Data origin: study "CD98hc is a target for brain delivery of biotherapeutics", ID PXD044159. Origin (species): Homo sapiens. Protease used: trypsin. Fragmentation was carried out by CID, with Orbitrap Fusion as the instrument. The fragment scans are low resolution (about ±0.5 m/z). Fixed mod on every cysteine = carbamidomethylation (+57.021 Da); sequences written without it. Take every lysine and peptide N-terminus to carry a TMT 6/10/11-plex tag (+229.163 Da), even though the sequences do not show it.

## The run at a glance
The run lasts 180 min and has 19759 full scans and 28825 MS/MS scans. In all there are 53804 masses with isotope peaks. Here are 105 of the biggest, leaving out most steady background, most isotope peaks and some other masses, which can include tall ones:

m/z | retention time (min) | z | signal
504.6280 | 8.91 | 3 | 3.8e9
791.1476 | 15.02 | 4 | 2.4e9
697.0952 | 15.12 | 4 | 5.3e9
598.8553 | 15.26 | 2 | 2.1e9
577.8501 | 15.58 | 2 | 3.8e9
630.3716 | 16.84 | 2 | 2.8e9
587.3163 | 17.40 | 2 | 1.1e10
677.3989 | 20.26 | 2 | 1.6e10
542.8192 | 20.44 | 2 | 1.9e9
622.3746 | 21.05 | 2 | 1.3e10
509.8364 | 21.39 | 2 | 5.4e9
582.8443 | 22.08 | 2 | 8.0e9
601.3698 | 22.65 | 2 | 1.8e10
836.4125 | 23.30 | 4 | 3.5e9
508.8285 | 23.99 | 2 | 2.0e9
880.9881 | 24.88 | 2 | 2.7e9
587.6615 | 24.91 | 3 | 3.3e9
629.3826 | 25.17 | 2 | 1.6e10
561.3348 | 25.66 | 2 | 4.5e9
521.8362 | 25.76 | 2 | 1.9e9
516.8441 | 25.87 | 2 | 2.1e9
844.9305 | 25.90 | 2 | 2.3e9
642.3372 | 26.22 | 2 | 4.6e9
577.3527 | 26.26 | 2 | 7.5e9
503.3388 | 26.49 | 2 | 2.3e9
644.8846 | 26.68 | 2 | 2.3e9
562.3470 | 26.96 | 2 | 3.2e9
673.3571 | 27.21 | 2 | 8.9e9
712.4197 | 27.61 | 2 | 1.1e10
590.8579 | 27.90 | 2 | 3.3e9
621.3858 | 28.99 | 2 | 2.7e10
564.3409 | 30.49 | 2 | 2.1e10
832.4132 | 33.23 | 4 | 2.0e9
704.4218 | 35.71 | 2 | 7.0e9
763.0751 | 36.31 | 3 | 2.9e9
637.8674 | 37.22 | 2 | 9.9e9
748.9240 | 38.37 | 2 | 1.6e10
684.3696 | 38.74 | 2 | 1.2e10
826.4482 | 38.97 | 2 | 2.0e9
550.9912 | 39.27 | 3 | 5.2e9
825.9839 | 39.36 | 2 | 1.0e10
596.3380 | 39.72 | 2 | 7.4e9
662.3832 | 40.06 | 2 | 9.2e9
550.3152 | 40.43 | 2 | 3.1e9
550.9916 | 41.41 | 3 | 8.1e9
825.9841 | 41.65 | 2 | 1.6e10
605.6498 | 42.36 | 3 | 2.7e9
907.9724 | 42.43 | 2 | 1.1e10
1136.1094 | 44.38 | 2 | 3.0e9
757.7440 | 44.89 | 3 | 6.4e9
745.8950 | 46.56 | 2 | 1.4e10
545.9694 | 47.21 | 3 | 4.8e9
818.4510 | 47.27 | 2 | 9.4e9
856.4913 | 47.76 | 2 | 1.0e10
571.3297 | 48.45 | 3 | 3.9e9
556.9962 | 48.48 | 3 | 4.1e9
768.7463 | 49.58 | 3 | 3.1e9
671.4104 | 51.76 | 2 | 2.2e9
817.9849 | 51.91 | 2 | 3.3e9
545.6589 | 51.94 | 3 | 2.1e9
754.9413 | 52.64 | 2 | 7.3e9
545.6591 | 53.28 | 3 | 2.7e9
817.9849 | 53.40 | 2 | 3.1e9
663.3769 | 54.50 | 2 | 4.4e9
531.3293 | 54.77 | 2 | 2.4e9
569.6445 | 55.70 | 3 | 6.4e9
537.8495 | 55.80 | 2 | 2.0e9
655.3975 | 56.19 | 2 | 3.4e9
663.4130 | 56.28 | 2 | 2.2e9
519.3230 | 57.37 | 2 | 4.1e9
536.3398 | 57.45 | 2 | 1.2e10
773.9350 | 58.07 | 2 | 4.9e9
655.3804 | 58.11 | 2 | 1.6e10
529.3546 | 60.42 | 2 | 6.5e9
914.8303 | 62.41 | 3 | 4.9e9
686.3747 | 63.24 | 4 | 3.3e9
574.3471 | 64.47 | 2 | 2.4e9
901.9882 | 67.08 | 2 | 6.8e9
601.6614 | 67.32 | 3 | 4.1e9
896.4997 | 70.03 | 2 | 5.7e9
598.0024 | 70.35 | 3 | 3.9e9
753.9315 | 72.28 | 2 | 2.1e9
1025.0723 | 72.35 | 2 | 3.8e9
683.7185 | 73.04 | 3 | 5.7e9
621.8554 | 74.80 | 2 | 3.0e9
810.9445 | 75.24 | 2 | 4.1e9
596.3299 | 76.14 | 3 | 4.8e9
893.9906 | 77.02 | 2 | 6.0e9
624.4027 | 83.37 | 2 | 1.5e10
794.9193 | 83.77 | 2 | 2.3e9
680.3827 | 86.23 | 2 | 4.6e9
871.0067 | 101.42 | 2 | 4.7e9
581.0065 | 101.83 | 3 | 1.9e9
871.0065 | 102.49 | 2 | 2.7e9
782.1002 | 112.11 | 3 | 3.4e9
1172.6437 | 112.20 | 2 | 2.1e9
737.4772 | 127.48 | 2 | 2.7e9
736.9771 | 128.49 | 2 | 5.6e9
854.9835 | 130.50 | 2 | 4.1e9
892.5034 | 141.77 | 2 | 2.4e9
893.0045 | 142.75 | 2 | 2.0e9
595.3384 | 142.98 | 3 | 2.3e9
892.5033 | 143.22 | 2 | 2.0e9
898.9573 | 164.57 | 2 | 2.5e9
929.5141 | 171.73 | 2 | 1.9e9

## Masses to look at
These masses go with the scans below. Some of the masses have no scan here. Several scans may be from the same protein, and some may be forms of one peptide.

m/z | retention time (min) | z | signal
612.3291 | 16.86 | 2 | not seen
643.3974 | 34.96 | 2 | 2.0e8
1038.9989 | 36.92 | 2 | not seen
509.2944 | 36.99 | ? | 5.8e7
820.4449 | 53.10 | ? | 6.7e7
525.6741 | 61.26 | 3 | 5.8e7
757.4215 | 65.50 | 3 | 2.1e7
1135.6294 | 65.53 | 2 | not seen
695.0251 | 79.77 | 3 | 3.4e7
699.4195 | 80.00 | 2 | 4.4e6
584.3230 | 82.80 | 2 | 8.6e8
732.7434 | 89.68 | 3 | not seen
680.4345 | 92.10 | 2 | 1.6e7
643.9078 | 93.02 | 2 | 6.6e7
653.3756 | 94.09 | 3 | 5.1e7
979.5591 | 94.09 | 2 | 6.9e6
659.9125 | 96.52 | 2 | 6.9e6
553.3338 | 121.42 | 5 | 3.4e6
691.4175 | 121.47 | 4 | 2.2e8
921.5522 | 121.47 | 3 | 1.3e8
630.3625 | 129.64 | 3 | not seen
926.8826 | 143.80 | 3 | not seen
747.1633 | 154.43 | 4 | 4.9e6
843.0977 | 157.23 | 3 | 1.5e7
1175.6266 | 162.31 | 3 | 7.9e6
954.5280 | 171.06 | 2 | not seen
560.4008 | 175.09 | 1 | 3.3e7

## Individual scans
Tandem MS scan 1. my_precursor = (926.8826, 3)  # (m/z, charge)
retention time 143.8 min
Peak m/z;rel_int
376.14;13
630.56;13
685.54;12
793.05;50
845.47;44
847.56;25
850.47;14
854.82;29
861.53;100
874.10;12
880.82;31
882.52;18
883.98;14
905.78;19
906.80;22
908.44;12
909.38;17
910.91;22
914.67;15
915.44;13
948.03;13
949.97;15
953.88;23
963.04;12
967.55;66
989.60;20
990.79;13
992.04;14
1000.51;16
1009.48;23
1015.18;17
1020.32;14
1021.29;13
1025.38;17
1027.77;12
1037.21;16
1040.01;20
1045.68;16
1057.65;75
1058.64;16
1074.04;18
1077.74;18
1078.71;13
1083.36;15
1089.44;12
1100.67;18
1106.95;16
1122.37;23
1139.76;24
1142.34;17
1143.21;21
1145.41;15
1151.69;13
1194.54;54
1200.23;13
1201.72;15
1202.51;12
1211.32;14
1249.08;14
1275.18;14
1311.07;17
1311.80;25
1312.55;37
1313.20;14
First choice: QQVH(+15.99)VELDVAKPDLTAALK [tentative, 60%]
Source protein: Glial fibrillary acidic protein (GFAP, P14136), if the peptide is right
Interpreted peaks: {"y1": 376.14, "y6": 845.47, "y8": 1057.65, "y11^2": 793.05, "y12^2": 850.47, "y18^2": 1211.32, "b8": 1194.54, "b11^2": 861.53, "b13^2": 967.55, "b14-18^2": 1015.18, "y8 13C": 1058.64}

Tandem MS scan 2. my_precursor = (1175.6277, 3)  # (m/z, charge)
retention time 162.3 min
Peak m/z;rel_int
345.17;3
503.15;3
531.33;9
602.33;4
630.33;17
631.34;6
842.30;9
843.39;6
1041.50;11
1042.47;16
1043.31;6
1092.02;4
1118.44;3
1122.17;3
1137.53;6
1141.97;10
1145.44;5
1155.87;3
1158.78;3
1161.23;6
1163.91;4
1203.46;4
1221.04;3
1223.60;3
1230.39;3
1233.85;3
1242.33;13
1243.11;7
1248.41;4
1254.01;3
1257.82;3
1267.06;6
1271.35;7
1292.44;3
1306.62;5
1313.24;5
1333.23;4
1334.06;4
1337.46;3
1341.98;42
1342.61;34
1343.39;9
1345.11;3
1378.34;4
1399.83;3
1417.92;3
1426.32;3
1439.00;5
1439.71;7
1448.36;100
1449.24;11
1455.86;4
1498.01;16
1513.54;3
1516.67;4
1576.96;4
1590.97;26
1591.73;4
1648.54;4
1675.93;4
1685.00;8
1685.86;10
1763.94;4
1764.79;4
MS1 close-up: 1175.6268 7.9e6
First choice: DWVPDAAGTSLYVRPVLIGNEPSLGVSQ(+0.98)PTR [good, 85%]
Source protein: Branched-chain-amino-acid aminotransferase, mitochondrial (BCAT2, O15382)
Interpreted peaks: {"y10": 1042.47, "y17": 1764.79, "y24^2": 1271.35, "y25^2": 1306.62, "y26^2": 1341.98, "y27^2": 1399.83, "y28^2": 1448.36, "y29^2": 1498.01, "y30^2": 1590.97, "b1": 345.17, "b2": 531.33, "b3": 630.33, "b5": 842.30, "b8": 1041.50, "b21^2": 1242.33, "b28^2": 1576.96, "b30^2": 1675.93, "y26-18^2": 1333.23, "a2": 503.15, "a3": 602.33, "y13 or b11": 1342.61, "b3 13C": 631.34, "b5 13C": 843.39, "y10 13C": 1043.31}

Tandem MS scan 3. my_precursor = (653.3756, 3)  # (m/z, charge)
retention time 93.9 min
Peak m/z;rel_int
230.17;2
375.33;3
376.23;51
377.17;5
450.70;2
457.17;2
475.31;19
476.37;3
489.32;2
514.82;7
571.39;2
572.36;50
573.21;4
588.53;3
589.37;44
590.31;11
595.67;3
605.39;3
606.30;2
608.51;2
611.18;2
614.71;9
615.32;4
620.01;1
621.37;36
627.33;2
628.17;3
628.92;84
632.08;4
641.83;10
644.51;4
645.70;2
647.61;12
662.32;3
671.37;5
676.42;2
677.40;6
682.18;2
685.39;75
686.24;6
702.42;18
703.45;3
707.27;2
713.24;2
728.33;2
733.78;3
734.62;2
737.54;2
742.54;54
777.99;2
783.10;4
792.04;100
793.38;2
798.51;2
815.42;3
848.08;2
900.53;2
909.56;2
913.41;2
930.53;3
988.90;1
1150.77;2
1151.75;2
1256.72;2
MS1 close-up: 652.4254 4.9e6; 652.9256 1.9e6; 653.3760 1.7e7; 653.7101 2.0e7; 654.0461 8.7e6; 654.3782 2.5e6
First choice: HLQEYQDLLNVK [firm, 99%]
Source protein: Glial fibrillary acidic protein (GFAP, P14136)
Interpreted peaks: {"y1": 376.23, "y2": 475.31, "y3": 589.37, "y4": 702.42, "y5": 815.42, "y6": 930.53, "b6^2": 514.82, "b7^2": 572.36, "b8": 1256.72, "b8^2": 628.92, "b9^2": 685.39, "b10^2": 742.54, "b11^2": 792.04, "p-18^3": 647.61, "y1 13C": 377.17, "y2 13C": 476.37, "y4 13C": 703.45}

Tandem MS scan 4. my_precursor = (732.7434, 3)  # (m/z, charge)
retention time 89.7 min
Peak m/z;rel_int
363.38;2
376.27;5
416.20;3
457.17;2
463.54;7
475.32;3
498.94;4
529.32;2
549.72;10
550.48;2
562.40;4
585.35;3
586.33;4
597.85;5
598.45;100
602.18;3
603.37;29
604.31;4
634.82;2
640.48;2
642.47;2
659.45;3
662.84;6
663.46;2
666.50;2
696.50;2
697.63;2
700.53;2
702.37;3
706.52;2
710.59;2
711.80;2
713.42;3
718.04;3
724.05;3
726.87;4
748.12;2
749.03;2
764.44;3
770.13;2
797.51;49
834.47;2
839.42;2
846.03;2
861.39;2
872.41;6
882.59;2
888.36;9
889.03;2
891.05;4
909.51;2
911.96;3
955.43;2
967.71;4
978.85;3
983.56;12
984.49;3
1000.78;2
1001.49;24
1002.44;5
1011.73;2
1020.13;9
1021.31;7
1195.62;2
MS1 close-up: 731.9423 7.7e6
First choice: WLLQRPGDEGPDQVK [firm, 99%]
Source protein: Semaphorin-3G (SEMA3G, Q9NS98)
Interpreted peaks: {"y1": 376.27, "y2": 475.32, "y3": 603.37, "y6": 872.41, "y7": 1001.49, "y13^2": 834.47, "y14^2": 891.05, "b1": 416.20, "b2": 529.32, "b8": 1195.62, "b8^2": 598.45, "b9^2": 662.84, "b12^2": 797.51, "b13^2": 861.39, "y3-18": 585.35, "y3-17": 586.33, "y7-18": 983.56, "y8-18^2": 549.72, "b5-17": 909.51, "y3 13C": 604.31, "y7 13C": 1002.44}

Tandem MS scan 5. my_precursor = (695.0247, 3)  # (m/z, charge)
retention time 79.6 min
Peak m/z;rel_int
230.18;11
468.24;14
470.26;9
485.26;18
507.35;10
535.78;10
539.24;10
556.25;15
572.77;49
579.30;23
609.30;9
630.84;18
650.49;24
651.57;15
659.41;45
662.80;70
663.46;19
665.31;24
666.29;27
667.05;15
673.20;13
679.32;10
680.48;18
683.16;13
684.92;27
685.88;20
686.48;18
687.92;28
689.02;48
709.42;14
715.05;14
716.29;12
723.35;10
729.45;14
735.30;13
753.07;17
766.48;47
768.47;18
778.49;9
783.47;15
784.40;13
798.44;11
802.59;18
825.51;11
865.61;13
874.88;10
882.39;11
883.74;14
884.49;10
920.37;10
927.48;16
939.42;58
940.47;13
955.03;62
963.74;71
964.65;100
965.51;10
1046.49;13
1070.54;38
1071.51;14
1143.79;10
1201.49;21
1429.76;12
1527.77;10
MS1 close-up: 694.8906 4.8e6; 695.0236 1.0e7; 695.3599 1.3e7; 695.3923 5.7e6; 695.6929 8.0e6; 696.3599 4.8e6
First choice: SYVSSGEMMVGGLAPGRR [firm, 99%]
Source protein: Glial fibrillary acidic protein (GFAP, P14136)
Interpreted peaks: {"y4": 485.26, "y5": 556.25, "y8": 783.47, "y9": 882.39, "y10^2": 507.35, "y11^2": 572.77, "y15^2": 753.07, "y16^2": 802.59, "b3": 579.30, "b4": 666.29, "b7": 939.42, "b8": 1070.54, "b9": 1201.49, "b11^2": 679.32, "b13": 1527.77, "b17^2": 955.03, "y4-17": 468.24, "y5-17": 539.24, "y17-18^2": 874.88, "b5-18": 735.30, "y14^2 or y7-17": 709.42, "p-18^3": 689.02, "b7 13C": 940.47, "b8 13C": 1071.51}

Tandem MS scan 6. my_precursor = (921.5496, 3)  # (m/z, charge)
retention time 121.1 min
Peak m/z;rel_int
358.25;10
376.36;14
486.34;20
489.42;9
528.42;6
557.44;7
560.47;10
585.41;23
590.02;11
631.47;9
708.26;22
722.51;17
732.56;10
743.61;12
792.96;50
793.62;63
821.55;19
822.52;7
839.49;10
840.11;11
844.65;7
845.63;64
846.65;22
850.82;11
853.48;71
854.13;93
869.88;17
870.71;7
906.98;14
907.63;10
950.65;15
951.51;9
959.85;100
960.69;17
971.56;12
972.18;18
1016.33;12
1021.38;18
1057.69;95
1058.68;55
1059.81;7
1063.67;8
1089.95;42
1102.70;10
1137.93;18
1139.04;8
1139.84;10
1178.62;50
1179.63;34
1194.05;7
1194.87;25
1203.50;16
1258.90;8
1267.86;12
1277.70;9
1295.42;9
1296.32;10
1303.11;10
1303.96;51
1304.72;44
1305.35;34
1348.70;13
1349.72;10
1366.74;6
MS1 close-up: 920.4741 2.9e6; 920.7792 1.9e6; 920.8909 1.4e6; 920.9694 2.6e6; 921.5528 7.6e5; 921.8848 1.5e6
First choice: QQVHVELDVAKPDLTAALK [firm, 99%]
Source protein: Glial fibrillary acidic protein (GFAP, P14136)
Interpreted peaks: {"y1": 376.36, "y2": 489.42, "y3": 560.47, "y4": 631.47, "y5": 732.56, "y6": 845.63, "y8": 1057.69, "y9^2": 708.26, "y10^2": 743.61, "y11^2": 792.96, "y12^2": 850.82, "y13^2": 906.98, "y14^2": 971.56, "y15^2": 1021.38, "y16^2": 1089.95, "y18^2": 1203.50, "b1": 358.25, "b2": 486.34, "b3": 585.41, "b4": 722.51, "b5": 821.55, "b7": 1063.67, "b8": 1178.62, "b8^2": 590.02, "b9": 1277.70, "b10": 1348.70, "b11^2": 853.48, "b13^2": 959.85, "b14^2": 1016.33, "b17^2": 1137.93, "b11-18^2": 844.65, "a3": 557.44, "b6 or b13-18^2": 950.65, "b5 13C": 822.52, "y6 13C": 846.65, "y8 13C": 1058.68, "b8 13C": 1179.63, "b10 13C": 1349.72}

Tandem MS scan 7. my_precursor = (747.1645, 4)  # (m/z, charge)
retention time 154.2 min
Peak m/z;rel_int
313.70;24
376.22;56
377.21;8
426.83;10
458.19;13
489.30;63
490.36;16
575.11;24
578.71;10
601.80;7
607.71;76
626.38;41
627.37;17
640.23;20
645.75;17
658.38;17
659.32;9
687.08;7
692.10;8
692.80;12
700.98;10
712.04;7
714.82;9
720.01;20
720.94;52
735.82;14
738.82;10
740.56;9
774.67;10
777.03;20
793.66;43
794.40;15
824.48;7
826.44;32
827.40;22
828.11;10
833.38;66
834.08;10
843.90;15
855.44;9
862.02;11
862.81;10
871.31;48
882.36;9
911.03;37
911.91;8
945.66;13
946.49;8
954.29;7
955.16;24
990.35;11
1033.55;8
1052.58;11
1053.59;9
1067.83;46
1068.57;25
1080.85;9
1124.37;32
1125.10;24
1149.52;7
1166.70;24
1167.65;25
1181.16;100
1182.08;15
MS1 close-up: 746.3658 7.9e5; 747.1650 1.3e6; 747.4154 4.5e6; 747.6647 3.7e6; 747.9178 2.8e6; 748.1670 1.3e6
First choice: IDISPAPENPHFCLSPELLHIK [firm, 99%]
Source protein: Dedicator of cytokinesis protein 6 (DOCK6, Q96HP0)
Interpreted peaks: {"y1": 376.22, "y2": 489.30, "y3": 626.38, "y3^2": 313.70, "y5^2": 426.83, "y10^2": 720.01, "y11^2": 793.66, "y12^2": 862.02, "y16^2": 1080.85, "y16^3": 720.94, "y18^3": 777.03, "b2": 458.19, "b4": 658.38, "b6": 826.44, "b8": 1052.58, "b9": 1166.70, "b11^2": 700.98, "b12^2": 774.67, "b15^2": 954.29, "b17^2": 1067.83, "b18^2": 1124.37, "b20^3": 833.38, "b9-17": 1149.52, "b15-18^2": 945.66, "y1 13C": 377.21, "y2 13C": 490.36, "y3 13C": 627.37, "b4 13C": 659.32}

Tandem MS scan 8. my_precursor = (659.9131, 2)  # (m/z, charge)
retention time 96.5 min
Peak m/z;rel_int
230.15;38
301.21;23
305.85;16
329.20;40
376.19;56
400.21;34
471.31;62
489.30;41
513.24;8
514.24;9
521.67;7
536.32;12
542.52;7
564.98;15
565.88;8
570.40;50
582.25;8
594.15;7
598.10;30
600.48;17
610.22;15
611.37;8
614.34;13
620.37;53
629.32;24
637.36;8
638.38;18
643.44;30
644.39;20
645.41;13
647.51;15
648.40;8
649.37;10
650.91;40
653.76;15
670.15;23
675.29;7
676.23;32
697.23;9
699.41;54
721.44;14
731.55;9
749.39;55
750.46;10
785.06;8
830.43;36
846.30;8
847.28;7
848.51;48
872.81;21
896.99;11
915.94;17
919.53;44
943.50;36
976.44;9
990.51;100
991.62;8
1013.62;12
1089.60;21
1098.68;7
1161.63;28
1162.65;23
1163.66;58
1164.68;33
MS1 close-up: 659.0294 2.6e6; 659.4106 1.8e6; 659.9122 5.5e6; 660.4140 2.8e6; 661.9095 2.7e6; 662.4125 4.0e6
First choice: VAAVEMLK [firm, 99%]
Source protein: Unconventional myosin-Id (MYO1D, O94832)
Interpreted peaks: {"y1": 376.19, "y2": 489.30, "y3": 620.37, "y4": 749.39, "y5": 848.51, "y6": 919.53, "y7": 990.51, "b1": 329.20, "b2": 400.21, "b3": 471.31, "b4": 570.40, "b5": 699.41, "b6": 830.43, "b7": 943.50, "a1": 301.21, "p-18^2": 650.91, "y4 13C": 750.46, "y7 13C": 991.62}

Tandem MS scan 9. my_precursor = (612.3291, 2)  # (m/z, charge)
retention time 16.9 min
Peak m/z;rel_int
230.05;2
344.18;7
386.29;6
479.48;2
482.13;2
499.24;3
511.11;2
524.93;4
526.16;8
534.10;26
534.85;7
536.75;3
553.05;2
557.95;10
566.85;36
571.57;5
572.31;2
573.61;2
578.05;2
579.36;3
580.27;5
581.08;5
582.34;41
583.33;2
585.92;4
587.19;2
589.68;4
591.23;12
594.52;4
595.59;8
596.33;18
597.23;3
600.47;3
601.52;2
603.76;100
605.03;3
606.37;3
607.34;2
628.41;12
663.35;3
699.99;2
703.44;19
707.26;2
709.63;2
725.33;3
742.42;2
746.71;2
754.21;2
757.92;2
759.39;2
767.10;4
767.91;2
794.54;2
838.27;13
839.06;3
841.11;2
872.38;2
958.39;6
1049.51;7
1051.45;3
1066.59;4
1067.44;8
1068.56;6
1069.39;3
First choice: RLENFCR [good, 95%]
Source protein: FERM, ARHGEF and pleckstrin domain-containing protein 1 (FARP1, Q9Y4F1)
Interpreted peaks: {"y3": 482.13, "y4": 596.33, "y6": 838.27, "b1": 386.29, "b2": 499.24, "b3": 628.41, "b4": 742.42, "b6": 1049.51, "a3": 600.47, "p-18^2": 603.76, "y4 13C": 597.23}

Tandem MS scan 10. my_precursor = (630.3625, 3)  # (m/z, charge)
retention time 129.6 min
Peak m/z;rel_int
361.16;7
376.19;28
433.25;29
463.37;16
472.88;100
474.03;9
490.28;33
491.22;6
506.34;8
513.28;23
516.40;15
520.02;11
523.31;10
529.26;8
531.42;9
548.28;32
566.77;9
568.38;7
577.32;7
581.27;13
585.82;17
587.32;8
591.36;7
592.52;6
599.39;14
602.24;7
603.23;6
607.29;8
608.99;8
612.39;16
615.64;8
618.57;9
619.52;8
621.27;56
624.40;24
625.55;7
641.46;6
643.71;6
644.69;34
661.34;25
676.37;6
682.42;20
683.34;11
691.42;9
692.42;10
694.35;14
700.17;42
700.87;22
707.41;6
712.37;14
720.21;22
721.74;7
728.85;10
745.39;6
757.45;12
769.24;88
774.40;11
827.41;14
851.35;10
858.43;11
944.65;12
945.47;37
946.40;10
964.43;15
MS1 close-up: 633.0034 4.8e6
First choice: YTLDELPAMLHK [speculative, 30%]
Source protein: Lysine-specific demethylase 5C (KDM5C, P41229), if the peptide is right
Interpreted peaks: {"y1": 376.19, "y2": 513.28, "y6^2": 463.37, "y7^2": 520.02, "b3": 607.29, "b5": 851.35, "b6": 964.43, "b7^2": 531.42, "b8^2": 566.77, "y4 or b11^2": 757.45, "p-18^3": 624.40}

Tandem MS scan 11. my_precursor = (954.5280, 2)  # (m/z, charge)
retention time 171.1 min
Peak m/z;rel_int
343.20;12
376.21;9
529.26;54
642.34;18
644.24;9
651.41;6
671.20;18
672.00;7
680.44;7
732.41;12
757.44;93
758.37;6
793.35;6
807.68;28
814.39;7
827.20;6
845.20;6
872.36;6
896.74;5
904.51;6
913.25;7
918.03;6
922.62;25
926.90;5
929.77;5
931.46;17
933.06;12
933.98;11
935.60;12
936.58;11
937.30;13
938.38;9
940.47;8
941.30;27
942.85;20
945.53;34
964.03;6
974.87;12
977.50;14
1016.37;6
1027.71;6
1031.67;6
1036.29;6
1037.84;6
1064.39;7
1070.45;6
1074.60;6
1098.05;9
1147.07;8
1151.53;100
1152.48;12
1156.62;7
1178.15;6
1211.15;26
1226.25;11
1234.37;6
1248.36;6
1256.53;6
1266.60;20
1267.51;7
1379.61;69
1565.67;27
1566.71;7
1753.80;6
First choice: LWLDGYSVTDAVALR [firm, 99%]
Source protein: Acidic fibroblast growth factor intracellular-binding protein (FIBP, O43427)
Interpreted peaks: {"y6": 644.24, "y9": 931.46, "y11": 1151.53, "y12": 1266.60, "y13": 1379.61, "y14": 1565.67, "b1": 343.20, "b3": 642.34, "b4": 757.44, "b5": 814.39, "b6": 977.50, "b7": 1064.39, "y5 or b2": 529.26, "p-18^2": 945.53, "b4 13C": 758.37, "y11 13C": 1152.48, "y12 13C": 1267.51, "y14 13C": 1566.71}

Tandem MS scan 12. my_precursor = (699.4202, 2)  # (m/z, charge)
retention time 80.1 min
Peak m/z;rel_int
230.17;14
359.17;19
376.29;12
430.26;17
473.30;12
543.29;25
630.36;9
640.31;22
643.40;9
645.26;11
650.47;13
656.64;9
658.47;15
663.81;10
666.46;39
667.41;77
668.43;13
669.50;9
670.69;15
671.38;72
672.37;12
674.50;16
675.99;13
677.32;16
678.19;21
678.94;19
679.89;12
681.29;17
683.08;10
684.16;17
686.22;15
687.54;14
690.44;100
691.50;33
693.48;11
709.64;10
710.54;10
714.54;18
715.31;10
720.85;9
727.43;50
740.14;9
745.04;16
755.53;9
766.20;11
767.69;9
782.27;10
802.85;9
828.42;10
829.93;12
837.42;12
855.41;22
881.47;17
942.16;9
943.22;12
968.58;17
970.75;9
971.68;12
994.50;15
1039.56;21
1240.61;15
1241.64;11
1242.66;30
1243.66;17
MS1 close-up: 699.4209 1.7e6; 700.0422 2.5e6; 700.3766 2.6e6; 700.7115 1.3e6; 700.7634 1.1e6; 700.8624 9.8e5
First choice: EALQPLLTQR [firm, 99%]
Source protein: Dedicator of cytokinesis protein 6 (DOCK6, Q96HP0)
Interpreted peaks: {"y5": 630.36, "y6": 727.43, "y7": 855.41, "y8": 968.58, "y9": 1039.56, "b1": 359.17, "b2": 430.26, "b3": 543.29, "b4": 671.38, "b6": 881.47, "b7": 994.50, "y7-18": 837.42, "a4": 643.40, "p-18^2": 690.44, "b4 13C": 672.37}

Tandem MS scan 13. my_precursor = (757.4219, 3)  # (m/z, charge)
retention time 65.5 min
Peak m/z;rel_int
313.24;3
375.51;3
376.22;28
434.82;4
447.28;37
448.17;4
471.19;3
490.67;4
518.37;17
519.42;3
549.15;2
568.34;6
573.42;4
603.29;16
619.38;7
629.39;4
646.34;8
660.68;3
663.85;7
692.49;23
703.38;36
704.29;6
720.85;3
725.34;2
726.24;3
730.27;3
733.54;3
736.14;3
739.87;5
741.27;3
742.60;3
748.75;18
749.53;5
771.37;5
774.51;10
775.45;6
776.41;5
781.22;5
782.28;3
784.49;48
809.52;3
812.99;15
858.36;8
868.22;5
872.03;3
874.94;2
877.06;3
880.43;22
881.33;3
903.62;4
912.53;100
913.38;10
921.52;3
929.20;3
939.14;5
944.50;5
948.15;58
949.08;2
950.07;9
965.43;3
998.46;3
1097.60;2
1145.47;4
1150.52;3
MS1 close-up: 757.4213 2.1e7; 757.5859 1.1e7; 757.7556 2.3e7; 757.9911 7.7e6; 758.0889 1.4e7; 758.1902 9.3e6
First choice: QSSAPASPAASAAGLAGQAAK [firm, 99%]
Source protein: Isoform 5 of Calcium/calmodulin-dependent protein kinase type II subunit gamma (CAMK2G, Q13555-5) (or a close relative)
Interpreted peaks: {"y1": 376.22, "y2": 447.28, "y3": 518.37, "y4": 646.34, "y5": 703.38, "y6": 774.51, "y8": 944.50, "b4": 603.29, "b6": 771.37, "b7": 858.36, "b10": 1097.60, "b13^2": 663.85, "b14^2": 692.49, "b15^2": 748.75, "b16^2": 784.49, "b17^2": 812.99, "b18^2": 877.06, "b19^2": 912.53, "b20^2": 948.15, "y2 13C": 448.17, "y3 13C": 519.42, "y5 13C": 704.29}

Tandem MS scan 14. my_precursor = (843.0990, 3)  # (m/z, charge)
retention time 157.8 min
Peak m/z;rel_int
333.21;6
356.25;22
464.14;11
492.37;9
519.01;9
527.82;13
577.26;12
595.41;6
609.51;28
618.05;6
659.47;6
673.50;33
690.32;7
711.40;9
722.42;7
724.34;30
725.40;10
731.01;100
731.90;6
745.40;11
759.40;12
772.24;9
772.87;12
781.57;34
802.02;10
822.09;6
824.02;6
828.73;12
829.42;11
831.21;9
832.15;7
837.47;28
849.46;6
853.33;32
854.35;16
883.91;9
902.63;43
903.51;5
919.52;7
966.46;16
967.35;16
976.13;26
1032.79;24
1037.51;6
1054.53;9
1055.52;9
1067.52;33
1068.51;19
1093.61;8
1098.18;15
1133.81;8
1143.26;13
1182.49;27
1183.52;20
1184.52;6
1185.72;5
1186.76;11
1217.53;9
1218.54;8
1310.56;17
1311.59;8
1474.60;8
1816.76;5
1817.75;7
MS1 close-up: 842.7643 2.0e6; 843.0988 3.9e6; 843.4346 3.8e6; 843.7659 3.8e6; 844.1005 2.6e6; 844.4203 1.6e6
First choice: LRPDANSAYQDTLEFLMASR [firm, 99%]
Source protein: FERM, ARHGEF and pleckstrin domain-containing protein 1 (FARP1, Q9Y4F1)
Interpreted peaks: {"y3": 333.21, "y4": 464.14, "y5": 577.26, "y6": 724.34, "y7": 853.33, "y9": 1067.52, "y10": 1182.49, "y11": 1310.56, "y16": 1816.76, "b4": 711.40, "b4^2": 356.25, "b7^2": 492.37, "b8": 1054.53, "b8^2": 527.82, "b9": 1217.53, "b9^2": 609.51, "b10^2": 673.50, "b11^2": 731.01, "b12^2": 781.57, "b14^2": 902.63, "b15^2": 976.13, "b16^2": 1032.79, "b17^2": 1098.18, "b18^2": 1133.81, "b8-17": 1037.51, "b13-17^2 or b13-18^2": 829.42, "y6 13C": 725.40, "y7 13C": 854.35, "y9 13C": 1068.51, "y10 13C": 1183.52, "b9 13C": 1218.54, "y11 13C": 1311.59, "y16 13C": 1817.75}

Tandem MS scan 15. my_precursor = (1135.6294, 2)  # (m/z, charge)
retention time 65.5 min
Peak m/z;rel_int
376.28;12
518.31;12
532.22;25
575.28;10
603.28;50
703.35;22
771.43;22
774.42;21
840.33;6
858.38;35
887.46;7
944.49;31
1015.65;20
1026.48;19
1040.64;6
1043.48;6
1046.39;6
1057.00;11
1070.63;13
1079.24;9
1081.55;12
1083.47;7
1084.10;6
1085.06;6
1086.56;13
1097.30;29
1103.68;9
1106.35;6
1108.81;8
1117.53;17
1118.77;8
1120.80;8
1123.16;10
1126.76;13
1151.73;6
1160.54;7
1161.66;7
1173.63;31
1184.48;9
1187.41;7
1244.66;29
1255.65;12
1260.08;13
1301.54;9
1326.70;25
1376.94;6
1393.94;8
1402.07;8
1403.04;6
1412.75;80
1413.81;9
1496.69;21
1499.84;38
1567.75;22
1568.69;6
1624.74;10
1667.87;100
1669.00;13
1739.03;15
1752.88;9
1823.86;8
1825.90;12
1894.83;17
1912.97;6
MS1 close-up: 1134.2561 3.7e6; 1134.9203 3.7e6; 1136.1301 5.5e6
The same neutral mass as scan 13, in a different charge state and at about the same time. Recurring here: that scan's b4, b6, b7, y1, y3, y5, y6 and y8.
First choice: QSSAPASPAASAAGLAGQAAK [firm, 98%]
Source protein: Isoform 5 of Calcium/calmodulin-dependent protein kinase type II subunit gamma (CAMK2G, Q13555-5) (or a close relative)
Interpreted peaks: {"y1": 376.28, "y3": 518.31, "y5": 703.35, "y6": 774.42, "y7": 887.46, "y8": 944.49, "y9": 1015.65, "y10": 1086.56, "y11": 1173.63, "y12": 1244.66, "y14": 1412.75, "y15": 1499.84, "y17": 1667.87, "y18": 1739.03, "y19": 1825.90, "y20": 1912.97, "b3": 532.22, "b4": 603.28, "b6": 771.43, "b7": 858.38, "b9": 1026.48, "b11": 1184.48, "b12": 1255.65, "b13": 1326.70, "b15": 1496.69, "b16": 1567.75, "b17": 1624.74, "b18": 1752.88, "b19": 1823.86, "b20": 1894.83, "b7-18": 840.33, "a4": 575.28, "p-18^2": 1126.76, "y14 13C": 1413.81, "b16 13C": 1568.69, "y17 13C": 1669.00}

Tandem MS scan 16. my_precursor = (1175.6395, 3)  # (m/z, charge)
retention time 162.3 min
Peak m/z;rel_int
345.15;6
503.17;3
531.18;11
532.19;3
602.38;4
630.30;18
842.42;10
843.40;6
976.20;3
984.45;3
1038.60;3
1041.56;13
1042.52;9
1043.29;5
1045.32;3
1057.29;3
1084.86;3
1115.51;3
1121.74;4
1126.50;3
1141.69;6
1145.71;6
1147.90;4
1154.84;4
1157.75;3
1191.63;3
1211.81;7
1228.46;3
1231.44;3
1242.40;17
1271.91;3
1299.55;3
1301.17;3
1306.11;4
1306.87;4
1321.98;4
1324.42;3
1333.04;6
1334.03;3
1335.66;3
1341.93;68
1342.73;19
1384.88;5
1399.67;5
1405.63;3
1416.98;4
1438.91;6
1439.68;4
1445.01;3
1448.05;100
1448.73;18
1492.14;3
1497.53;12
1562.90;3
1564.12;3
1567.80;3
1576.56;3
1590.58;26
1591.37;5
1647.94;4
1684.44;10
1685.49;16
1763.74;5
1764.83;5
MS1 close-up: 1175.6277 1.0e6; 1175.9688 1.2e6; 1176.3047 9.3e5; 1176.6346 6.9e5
First choice: DWVPDAAGTSLYVRPVLIGNEPSLGVSQPTR as its M+1 isotope [good, 90%]
Source protein: Branched-chain-amino-acid aminotransferase, mitochondrial (BCAT2, O15382)
Interpreted peaks: {"y15": 1567.80, "y22^2": 1191.63, "y25^2": 1306.11, "y26^2": 1341.93, "y28^2": 1448.05, "y29^2": 1497.53, "y30^2": 1590.58, "b1": 345.15, "b2": 531.18, "b3": 630.30, "b5": 842.42, "b7": 984.45, "b28^2": 1576.56, "a3": 602.38, "y10 or b8": 1041.56, "y23^2 or b21^2": 1242.40, "b2 13C": 532.19, "b5 13C": 843.40}

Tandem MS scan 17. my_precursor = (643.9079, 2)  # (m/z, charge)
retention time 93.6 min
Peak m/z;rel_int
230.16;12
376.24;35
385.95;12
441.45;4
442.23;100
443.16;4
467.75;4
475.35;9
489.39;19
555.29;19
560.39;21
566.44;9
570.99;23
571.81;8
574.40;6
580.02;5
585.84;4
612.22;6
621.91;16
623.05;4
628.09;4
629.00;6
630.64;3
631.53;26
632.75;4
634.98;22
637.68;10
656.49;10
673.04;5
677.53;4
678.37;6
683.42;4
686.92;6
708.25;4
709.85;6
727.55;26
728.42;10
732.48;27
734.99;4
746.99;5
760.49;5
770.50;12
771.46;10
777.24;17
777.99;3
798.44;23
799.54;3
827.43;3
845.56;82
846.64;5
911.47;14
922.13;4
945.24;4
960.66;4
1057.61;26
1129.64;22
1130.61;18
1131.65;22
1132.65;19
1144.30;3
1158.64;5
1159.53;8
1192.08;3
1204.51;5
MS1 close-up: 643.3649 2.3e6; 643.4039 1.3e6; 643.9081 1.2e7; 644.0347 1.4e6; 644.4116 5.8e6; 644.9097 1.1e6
Relative to scan 6, this peptide measures about 1475.83 Da lighter. The peaks in common include that scan's y1, y2, y3, y4, y5 and y6.
First choice: PDLTAALK [firm, 99%]
Source protein: Glial fibrillary acidic protein (GFAP, P14136)
Interpreted peaks: {"y1": 376.24, "y2": 489.39, "y3": 560.39, "y4": 631.53, "y5": 732.48, "y6": 845.56, "y7": 960.66, "b2": 442.23, "b3": 555.29, "b4": 656.49, "b5": 727.55, "b6": 798.44, "b7": 911.47, "a6": 770.50, "p-18^2": 634.98, "b2 13C": 443.16, "b5 13C": 728.42, "b6 13C": 799.54, "y6 13C": 846.64}

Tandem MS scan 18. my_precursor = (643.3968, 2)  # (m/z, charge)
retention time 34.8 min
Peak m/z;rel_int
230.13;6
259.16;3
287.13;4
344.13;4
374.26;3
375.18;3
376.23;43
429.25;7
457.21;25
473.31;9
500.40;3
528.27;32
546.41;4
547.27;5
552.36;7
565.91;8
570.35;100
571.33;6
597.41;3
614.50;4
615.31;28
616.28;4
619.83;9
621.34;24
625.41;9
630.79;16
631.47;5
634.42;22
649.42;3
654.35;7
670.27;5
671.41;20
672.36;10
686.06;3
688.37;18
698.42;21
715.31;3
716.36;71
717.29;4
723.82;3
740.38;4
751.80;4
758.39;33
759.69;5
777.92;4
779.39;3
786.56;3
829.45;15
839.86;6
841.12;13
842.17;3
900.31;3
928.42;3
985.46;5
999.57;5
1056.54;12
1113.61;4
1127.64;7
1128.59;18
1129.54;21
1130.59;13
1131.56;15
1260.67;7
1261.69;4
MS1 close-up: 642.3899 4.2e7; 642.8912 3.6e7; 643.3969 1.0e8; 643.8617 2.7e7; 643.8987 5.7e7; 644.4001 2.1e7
First choice: GGLASTPPK [firm, 99%]
Source protein: Semaphorin-3G (SEMA3G, Q9NS98)
Interpreted peaks: {"y1": 376.23, "y2": 473.31, "y3": 570.35, "y4": 671.41, "y5": 758.39, "y6": 829.45, "y8": 999.57, "b1": 287.13, "b2": 344.13, "b3": 457.21, "b4": 528.27, "b5": 615.31, "b6": 716.36, "y3-18": 552.36, "y4-17": 654.35, "y5-18": 740.38, "b5-18": 597.41, "b6-18": 698.42, "a1": 259.16, "a3": 429.25, "a6": 688.37, "p-18^2": 634.42, "y3 13C": 571.33, "b5 13C": 616.28, "y4 13C": 672.36, "b6 13C": 717.29}

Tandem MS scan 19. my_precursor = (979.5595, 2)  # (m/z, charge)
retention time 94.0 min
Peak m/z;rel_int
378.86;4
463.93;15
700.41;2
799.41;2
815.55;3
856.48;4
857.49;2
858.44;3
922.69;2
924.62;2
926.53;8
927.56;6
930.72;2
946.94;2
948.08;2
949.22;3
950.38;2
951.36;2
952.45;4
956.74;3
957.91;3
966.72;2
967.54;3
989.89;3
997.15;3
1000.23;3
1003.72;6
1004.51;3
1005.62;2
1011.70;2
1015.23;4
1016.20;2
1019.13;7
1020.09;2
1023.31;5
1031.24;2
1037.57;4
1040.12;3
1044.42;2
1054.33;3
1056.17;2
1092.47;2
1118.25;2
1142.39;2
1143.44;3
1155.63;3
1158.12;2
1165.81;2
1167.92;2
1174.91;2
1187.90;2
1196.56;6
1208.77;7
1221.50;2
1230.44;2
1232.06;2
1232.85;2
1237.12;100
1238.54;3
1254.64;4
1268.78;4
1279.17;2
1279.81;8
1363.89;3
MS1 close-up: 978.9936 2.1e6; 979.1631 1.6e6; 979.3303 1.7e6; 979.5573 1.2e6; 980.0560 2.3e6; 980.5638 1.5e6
First choice: HLQEYQDLLNVK [good, 90%]
Source protein: Glial fibrillary acidic protein (GFAP, P14136)
Interpreted peaks: {"y5": 815.55, "b7": 1143.44, "b8-18": 1238.54}

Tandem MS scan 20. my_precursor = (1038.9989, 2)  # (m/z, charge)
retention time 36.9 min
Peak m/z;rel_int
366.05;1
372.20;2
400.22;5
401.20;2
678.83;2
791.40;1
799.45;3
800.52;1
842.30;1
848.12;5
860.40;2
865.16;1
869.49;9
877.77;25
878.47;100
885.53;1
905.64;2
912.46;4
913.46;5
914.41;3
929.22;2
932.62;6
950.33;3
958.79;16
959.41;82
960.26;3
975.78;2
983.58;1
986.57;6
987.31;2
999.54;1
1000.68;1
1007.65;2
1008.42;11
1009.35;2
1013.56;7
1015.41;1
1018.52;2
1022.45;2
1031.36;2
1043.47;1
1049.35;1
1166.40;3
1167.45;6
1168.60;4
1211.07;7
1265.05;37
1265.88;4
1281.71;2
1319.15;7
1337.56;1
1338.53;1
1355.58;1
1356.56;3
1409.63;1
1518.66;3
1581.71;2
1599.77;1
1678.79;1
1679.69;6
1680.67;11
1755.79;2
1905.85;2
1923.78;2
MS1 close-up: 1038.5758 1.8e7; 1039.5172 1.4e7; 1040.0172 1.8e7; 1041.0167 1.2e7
First choice: unidentified

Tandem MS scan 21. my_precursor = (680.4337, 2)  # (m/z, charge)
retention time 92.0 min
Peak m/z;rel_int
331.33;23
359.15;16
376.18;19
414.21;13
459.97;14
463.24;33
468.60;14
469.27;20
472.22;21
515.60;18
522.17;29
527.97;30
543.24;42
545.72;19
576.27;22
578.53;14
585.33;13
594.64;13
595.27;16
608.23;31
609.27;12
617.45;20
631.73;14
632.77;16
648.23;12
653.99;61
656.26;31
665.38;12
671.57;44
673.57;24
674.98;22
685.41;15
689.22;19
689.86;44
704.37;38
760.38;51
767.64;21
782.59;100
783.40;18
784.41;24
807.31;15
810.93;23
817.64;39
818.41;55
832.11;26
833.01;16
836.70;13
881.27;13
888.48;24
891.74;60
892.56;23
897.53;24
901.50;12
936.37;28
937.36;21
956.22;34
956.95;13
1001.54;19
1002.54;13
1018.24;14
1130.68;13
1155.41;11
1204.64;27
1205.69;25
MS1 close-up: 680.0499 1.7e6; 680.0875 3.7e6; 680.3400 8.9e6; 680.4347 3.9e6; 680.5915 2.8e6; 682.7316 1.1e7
First choice: ELAIQISK [firm, 99%]
Source protein: Integrin alpha-1 (ITGA1, P56199)
Interpreted peaks: {"y1": 376.18, "y2": 463.24, "y3": 576.27, "y4": 704.37, "y5": 817.64, "y6": 888.48, "y7": 1001.54, "b1": 359.15, "b2": 472.22, "b3": 543.24, "b4": 656.26, "b5": 784.41, "b6": 897.53, "p-18^2": 671.57, "y7 13C": 1002.54}

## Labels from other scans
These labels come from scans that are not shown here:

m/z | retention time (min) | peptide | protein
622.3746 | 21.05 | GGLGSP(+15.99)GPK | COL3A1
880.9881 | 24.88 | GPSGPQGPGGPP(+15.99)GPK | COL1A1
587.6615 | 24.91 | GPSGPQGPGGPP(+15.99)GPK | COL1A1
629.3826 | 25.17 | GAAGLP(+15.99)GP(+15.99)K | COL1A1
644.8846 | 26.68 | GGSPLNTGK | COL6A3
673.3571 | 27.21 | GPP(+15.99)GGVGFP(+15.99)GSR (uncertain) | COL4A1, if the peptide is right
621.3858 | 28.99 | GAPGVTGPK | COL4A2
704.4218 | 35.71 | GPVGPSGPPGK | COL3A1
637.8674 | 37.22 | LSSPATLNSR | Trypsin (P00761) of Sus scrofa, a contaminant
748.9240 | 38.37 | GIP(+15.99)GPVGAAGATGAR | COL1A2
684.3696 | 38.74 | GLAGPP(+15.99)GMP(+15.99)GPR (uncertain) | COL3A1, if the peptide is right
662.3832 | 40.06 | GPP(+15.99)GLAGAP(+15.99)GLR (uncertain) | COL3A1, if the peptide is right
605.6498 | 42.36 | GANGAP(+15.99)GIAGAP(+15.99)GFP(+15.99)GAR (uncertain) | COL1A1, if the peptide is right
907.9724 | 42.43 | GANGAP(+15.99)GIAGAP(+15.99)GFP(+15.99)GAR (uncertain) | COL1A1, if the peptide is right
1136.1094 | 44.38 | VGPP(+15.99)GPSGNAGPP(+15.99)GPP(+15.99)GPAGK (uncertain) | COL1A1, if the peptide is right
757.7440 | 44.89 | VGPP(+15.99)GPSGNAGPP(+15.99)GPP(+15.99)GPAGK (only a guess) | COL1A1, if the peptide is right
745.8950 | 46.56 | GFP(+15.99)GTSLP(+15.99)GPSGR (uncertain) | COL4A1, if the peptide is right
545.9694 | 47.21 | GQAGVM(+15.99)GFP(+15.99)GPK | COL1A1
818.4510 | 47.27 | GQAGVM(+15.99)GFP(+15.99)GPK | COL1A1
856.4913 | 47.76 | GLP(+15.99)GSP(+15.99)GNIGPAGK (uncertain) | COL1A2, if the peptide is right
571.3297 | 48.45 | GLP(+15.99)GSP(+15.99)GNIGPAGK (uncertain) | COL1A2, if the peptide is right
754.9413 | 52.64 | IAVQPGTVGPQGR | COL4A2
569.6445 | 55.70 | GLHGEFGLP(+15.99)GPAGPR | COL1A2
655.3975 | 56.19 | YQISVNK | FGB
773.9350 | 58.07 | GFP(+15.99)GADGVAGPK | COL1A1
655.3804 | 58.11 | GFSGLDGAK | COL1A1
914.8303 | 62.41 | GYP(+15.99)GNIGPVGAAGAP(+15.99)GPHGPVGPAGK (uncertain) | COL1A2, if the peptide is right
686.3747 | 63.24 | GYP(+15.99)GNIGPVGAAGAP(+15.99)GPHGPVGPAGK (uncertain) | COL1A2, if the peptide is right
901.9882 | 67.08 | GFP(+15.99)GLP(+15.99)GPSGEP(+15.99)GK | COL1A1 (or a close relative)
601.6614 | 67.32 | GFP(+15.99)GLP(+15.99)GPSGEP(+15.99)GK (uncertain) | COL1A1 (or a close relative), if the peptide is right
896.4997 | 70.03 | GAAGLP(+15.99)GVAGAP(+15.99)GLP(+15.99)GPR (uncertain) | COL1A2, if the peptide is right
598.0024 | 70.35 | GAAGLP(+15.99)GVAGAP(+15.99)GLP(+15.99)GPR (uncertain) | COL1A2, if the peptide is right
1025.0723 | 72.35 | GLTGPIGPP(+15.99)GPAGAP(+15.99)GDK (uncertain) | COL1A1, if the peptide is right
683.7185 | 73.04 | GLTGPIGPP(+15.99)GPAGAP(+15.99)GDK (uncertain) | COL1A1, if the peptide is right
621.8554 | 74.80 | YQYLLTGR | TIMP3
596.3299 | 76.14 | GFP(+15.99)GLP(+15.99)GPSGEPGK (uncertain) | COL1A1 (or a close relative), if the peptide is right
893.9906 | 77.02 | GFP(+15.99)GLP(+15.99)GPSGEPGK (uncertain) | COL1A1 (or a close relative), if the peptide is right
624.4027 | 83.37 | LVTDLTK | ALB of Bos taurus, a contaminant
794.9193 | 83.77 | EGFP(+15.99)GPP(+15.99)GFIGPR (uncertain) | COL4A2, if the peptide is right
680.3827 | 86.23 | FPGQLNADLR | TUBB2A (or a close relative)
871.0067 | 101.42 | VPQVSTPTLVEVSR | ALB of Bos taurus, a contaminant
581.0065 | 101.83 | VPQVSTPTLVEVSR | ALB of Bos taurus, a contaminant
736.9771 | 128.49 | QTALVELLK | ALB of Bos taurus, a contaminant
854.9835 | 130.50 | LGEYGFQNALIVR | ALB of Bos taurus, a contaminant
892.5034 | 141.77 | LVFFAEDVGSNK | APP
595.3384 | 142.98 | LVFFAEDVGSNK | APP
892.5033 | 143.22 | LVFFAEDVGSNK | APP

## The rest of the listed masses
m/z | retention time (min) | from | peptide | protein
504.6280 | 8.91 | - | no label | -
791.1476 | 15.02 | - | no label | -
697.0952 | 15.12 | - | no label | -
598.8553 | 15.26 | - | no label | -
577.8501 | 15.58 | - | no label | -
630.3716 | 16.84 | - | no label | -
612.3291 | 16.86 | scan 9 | RLENFCR | FARP1
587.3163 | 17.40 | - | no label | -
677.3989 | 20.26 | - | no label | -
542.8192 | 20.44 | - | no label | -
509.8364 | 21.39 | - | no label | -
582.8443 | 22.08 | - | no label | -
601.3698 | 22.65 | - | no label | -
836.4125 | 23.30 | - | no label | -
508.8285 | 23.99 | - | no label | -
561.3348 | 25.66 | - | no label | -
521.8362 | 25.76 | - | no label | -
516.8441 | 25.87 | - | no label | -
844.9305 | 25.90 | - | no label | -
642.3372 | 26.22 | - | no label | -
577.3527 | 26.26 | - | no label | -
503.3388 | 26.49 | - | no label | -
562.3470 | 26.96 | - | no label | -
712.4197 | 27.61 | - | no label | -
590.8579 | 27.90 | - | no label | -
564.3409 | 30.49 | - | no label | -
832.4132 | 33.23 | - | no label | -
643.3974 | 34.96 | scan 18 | GGLASTPPK | SEMA3G
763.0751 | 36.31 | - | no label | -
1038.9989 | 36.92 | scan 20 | no label | -
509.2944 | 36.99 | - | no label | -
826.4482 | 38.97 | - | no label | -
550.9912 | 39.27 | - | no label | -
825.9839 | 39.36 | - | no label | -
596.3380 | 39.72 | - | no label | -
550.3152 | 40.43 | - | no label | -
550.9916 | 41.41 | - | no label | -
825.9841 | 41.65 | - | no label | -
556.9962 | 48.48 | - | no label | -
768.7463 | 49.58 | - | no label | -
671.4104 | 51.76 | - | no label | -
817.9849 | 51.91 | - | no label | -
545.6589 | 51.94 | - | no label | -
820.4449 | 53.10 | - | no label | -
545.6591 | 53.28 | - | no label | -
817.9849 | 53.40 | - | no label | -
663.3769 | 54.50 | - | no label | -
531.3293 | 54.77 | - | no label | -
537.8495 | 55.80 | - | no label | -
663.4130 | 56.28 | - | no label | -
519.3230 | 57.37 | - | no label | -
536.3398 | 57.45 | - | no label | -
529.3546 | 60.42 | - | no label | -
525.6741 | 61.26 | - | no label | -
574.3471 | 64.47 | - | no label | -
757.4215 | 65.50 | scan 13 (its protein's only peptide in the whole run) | QSSAPASPAASAAGLAGQAAK | CAMK2G (or a close relative) (rests on one peptide)
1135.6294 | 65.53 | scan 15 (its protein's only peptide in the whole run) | QSSAPASPAASAAGLAGQAAK | CAMK2G (or a close relative) (rests on one peptide)
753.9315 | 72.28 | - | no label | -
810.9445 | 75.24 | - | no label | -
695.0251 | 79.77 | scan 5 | SYVSSGEMMVGGLAPGRR | GFAP
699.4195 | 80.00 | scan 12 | EALQPLLTQR | DOCK6
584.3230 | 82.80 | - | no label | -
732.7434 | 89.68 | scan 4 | WLLQRPGDEGPDQVK | SEMA3G
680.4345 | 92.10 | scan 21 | ELAIQISK | ITGA1
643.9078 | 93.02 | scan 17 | PDLTAALK | GFAP
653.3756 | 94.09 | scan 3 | HLQEYQDLLNVK | GFAP
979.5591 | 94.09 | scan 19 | HLQEYQDLLNVK | GFAP
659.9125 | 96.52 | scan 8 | VAAVEMLK | MYO1D
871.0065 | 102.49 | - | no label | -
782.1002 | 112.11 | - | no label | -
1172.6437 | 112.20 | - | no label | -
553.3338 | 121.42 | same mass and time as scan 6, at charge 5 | QQVHVELDVAKPDLTAALK | GFAP
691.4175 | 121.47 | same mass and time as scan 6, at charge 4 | QQVHVELDVAKPDLTAALK | GFAP
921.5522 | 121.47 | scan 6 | QQVHVELDVAKPDLTAALK | GFAP
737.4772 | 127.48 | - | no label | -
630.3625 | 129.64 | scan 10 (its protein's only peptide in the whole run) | YTLDELPAMLHK (only a guess) | KDM5C, if the peptide is right (rests on one peptide)
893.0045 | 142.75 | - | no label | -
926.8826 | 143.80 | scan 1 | QQVH(+15.99)VELDVAKPDLTAALK (uncertain) | GFAP, if the peptide is right
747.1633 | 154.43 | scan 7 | IDISPAPENPHFCLSPELLHIK | DOCK6
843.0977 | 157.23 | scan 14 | LRPDANSAYQDTLEFLMASR | FARP1
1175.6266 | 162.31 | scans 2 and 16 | DWVPDAAGTSLYVRPVLIGNEPSLGVSQPTR as its M+1 isotope | BCAT2
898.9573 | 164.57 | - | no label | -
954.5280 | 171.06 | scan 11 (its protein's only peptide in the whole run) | LWLDGYSVTDAVALR | FIBP (rests on one peptide)
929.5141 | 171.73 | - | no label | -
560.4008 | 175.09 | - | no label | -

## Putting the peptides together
- Scans 3, 5, 6, 17 and 19: 4 peptides of Glial fibrillary acidic protein (GFAP, P14136). These scans cover residues 13-30, 218-236 and 345-356 of its 432 residues. Scan 1 may belong here too.
- Scans 4 and 18: 2 peptides of Semaphorin-3G (SEMA3G, Q9NS98). These scans cover residues 614-628 and 696-704 of its 782 residues.
- Scans 7 and 12: 2 peptides of Dedicator of cytokinesis protein 6 (DOCK6, Q96HP0). These scans cover residues 498-519 and 2012-2021 of its 2047 residues.
- Scans 9 and 14: 2 peptides of FERM, ARHGEF and pleckstrin domain-containing protein 1 (FARP1, Q9Y4F1). These scans cover residues 280-299 and 660-666 of its 1045 residues.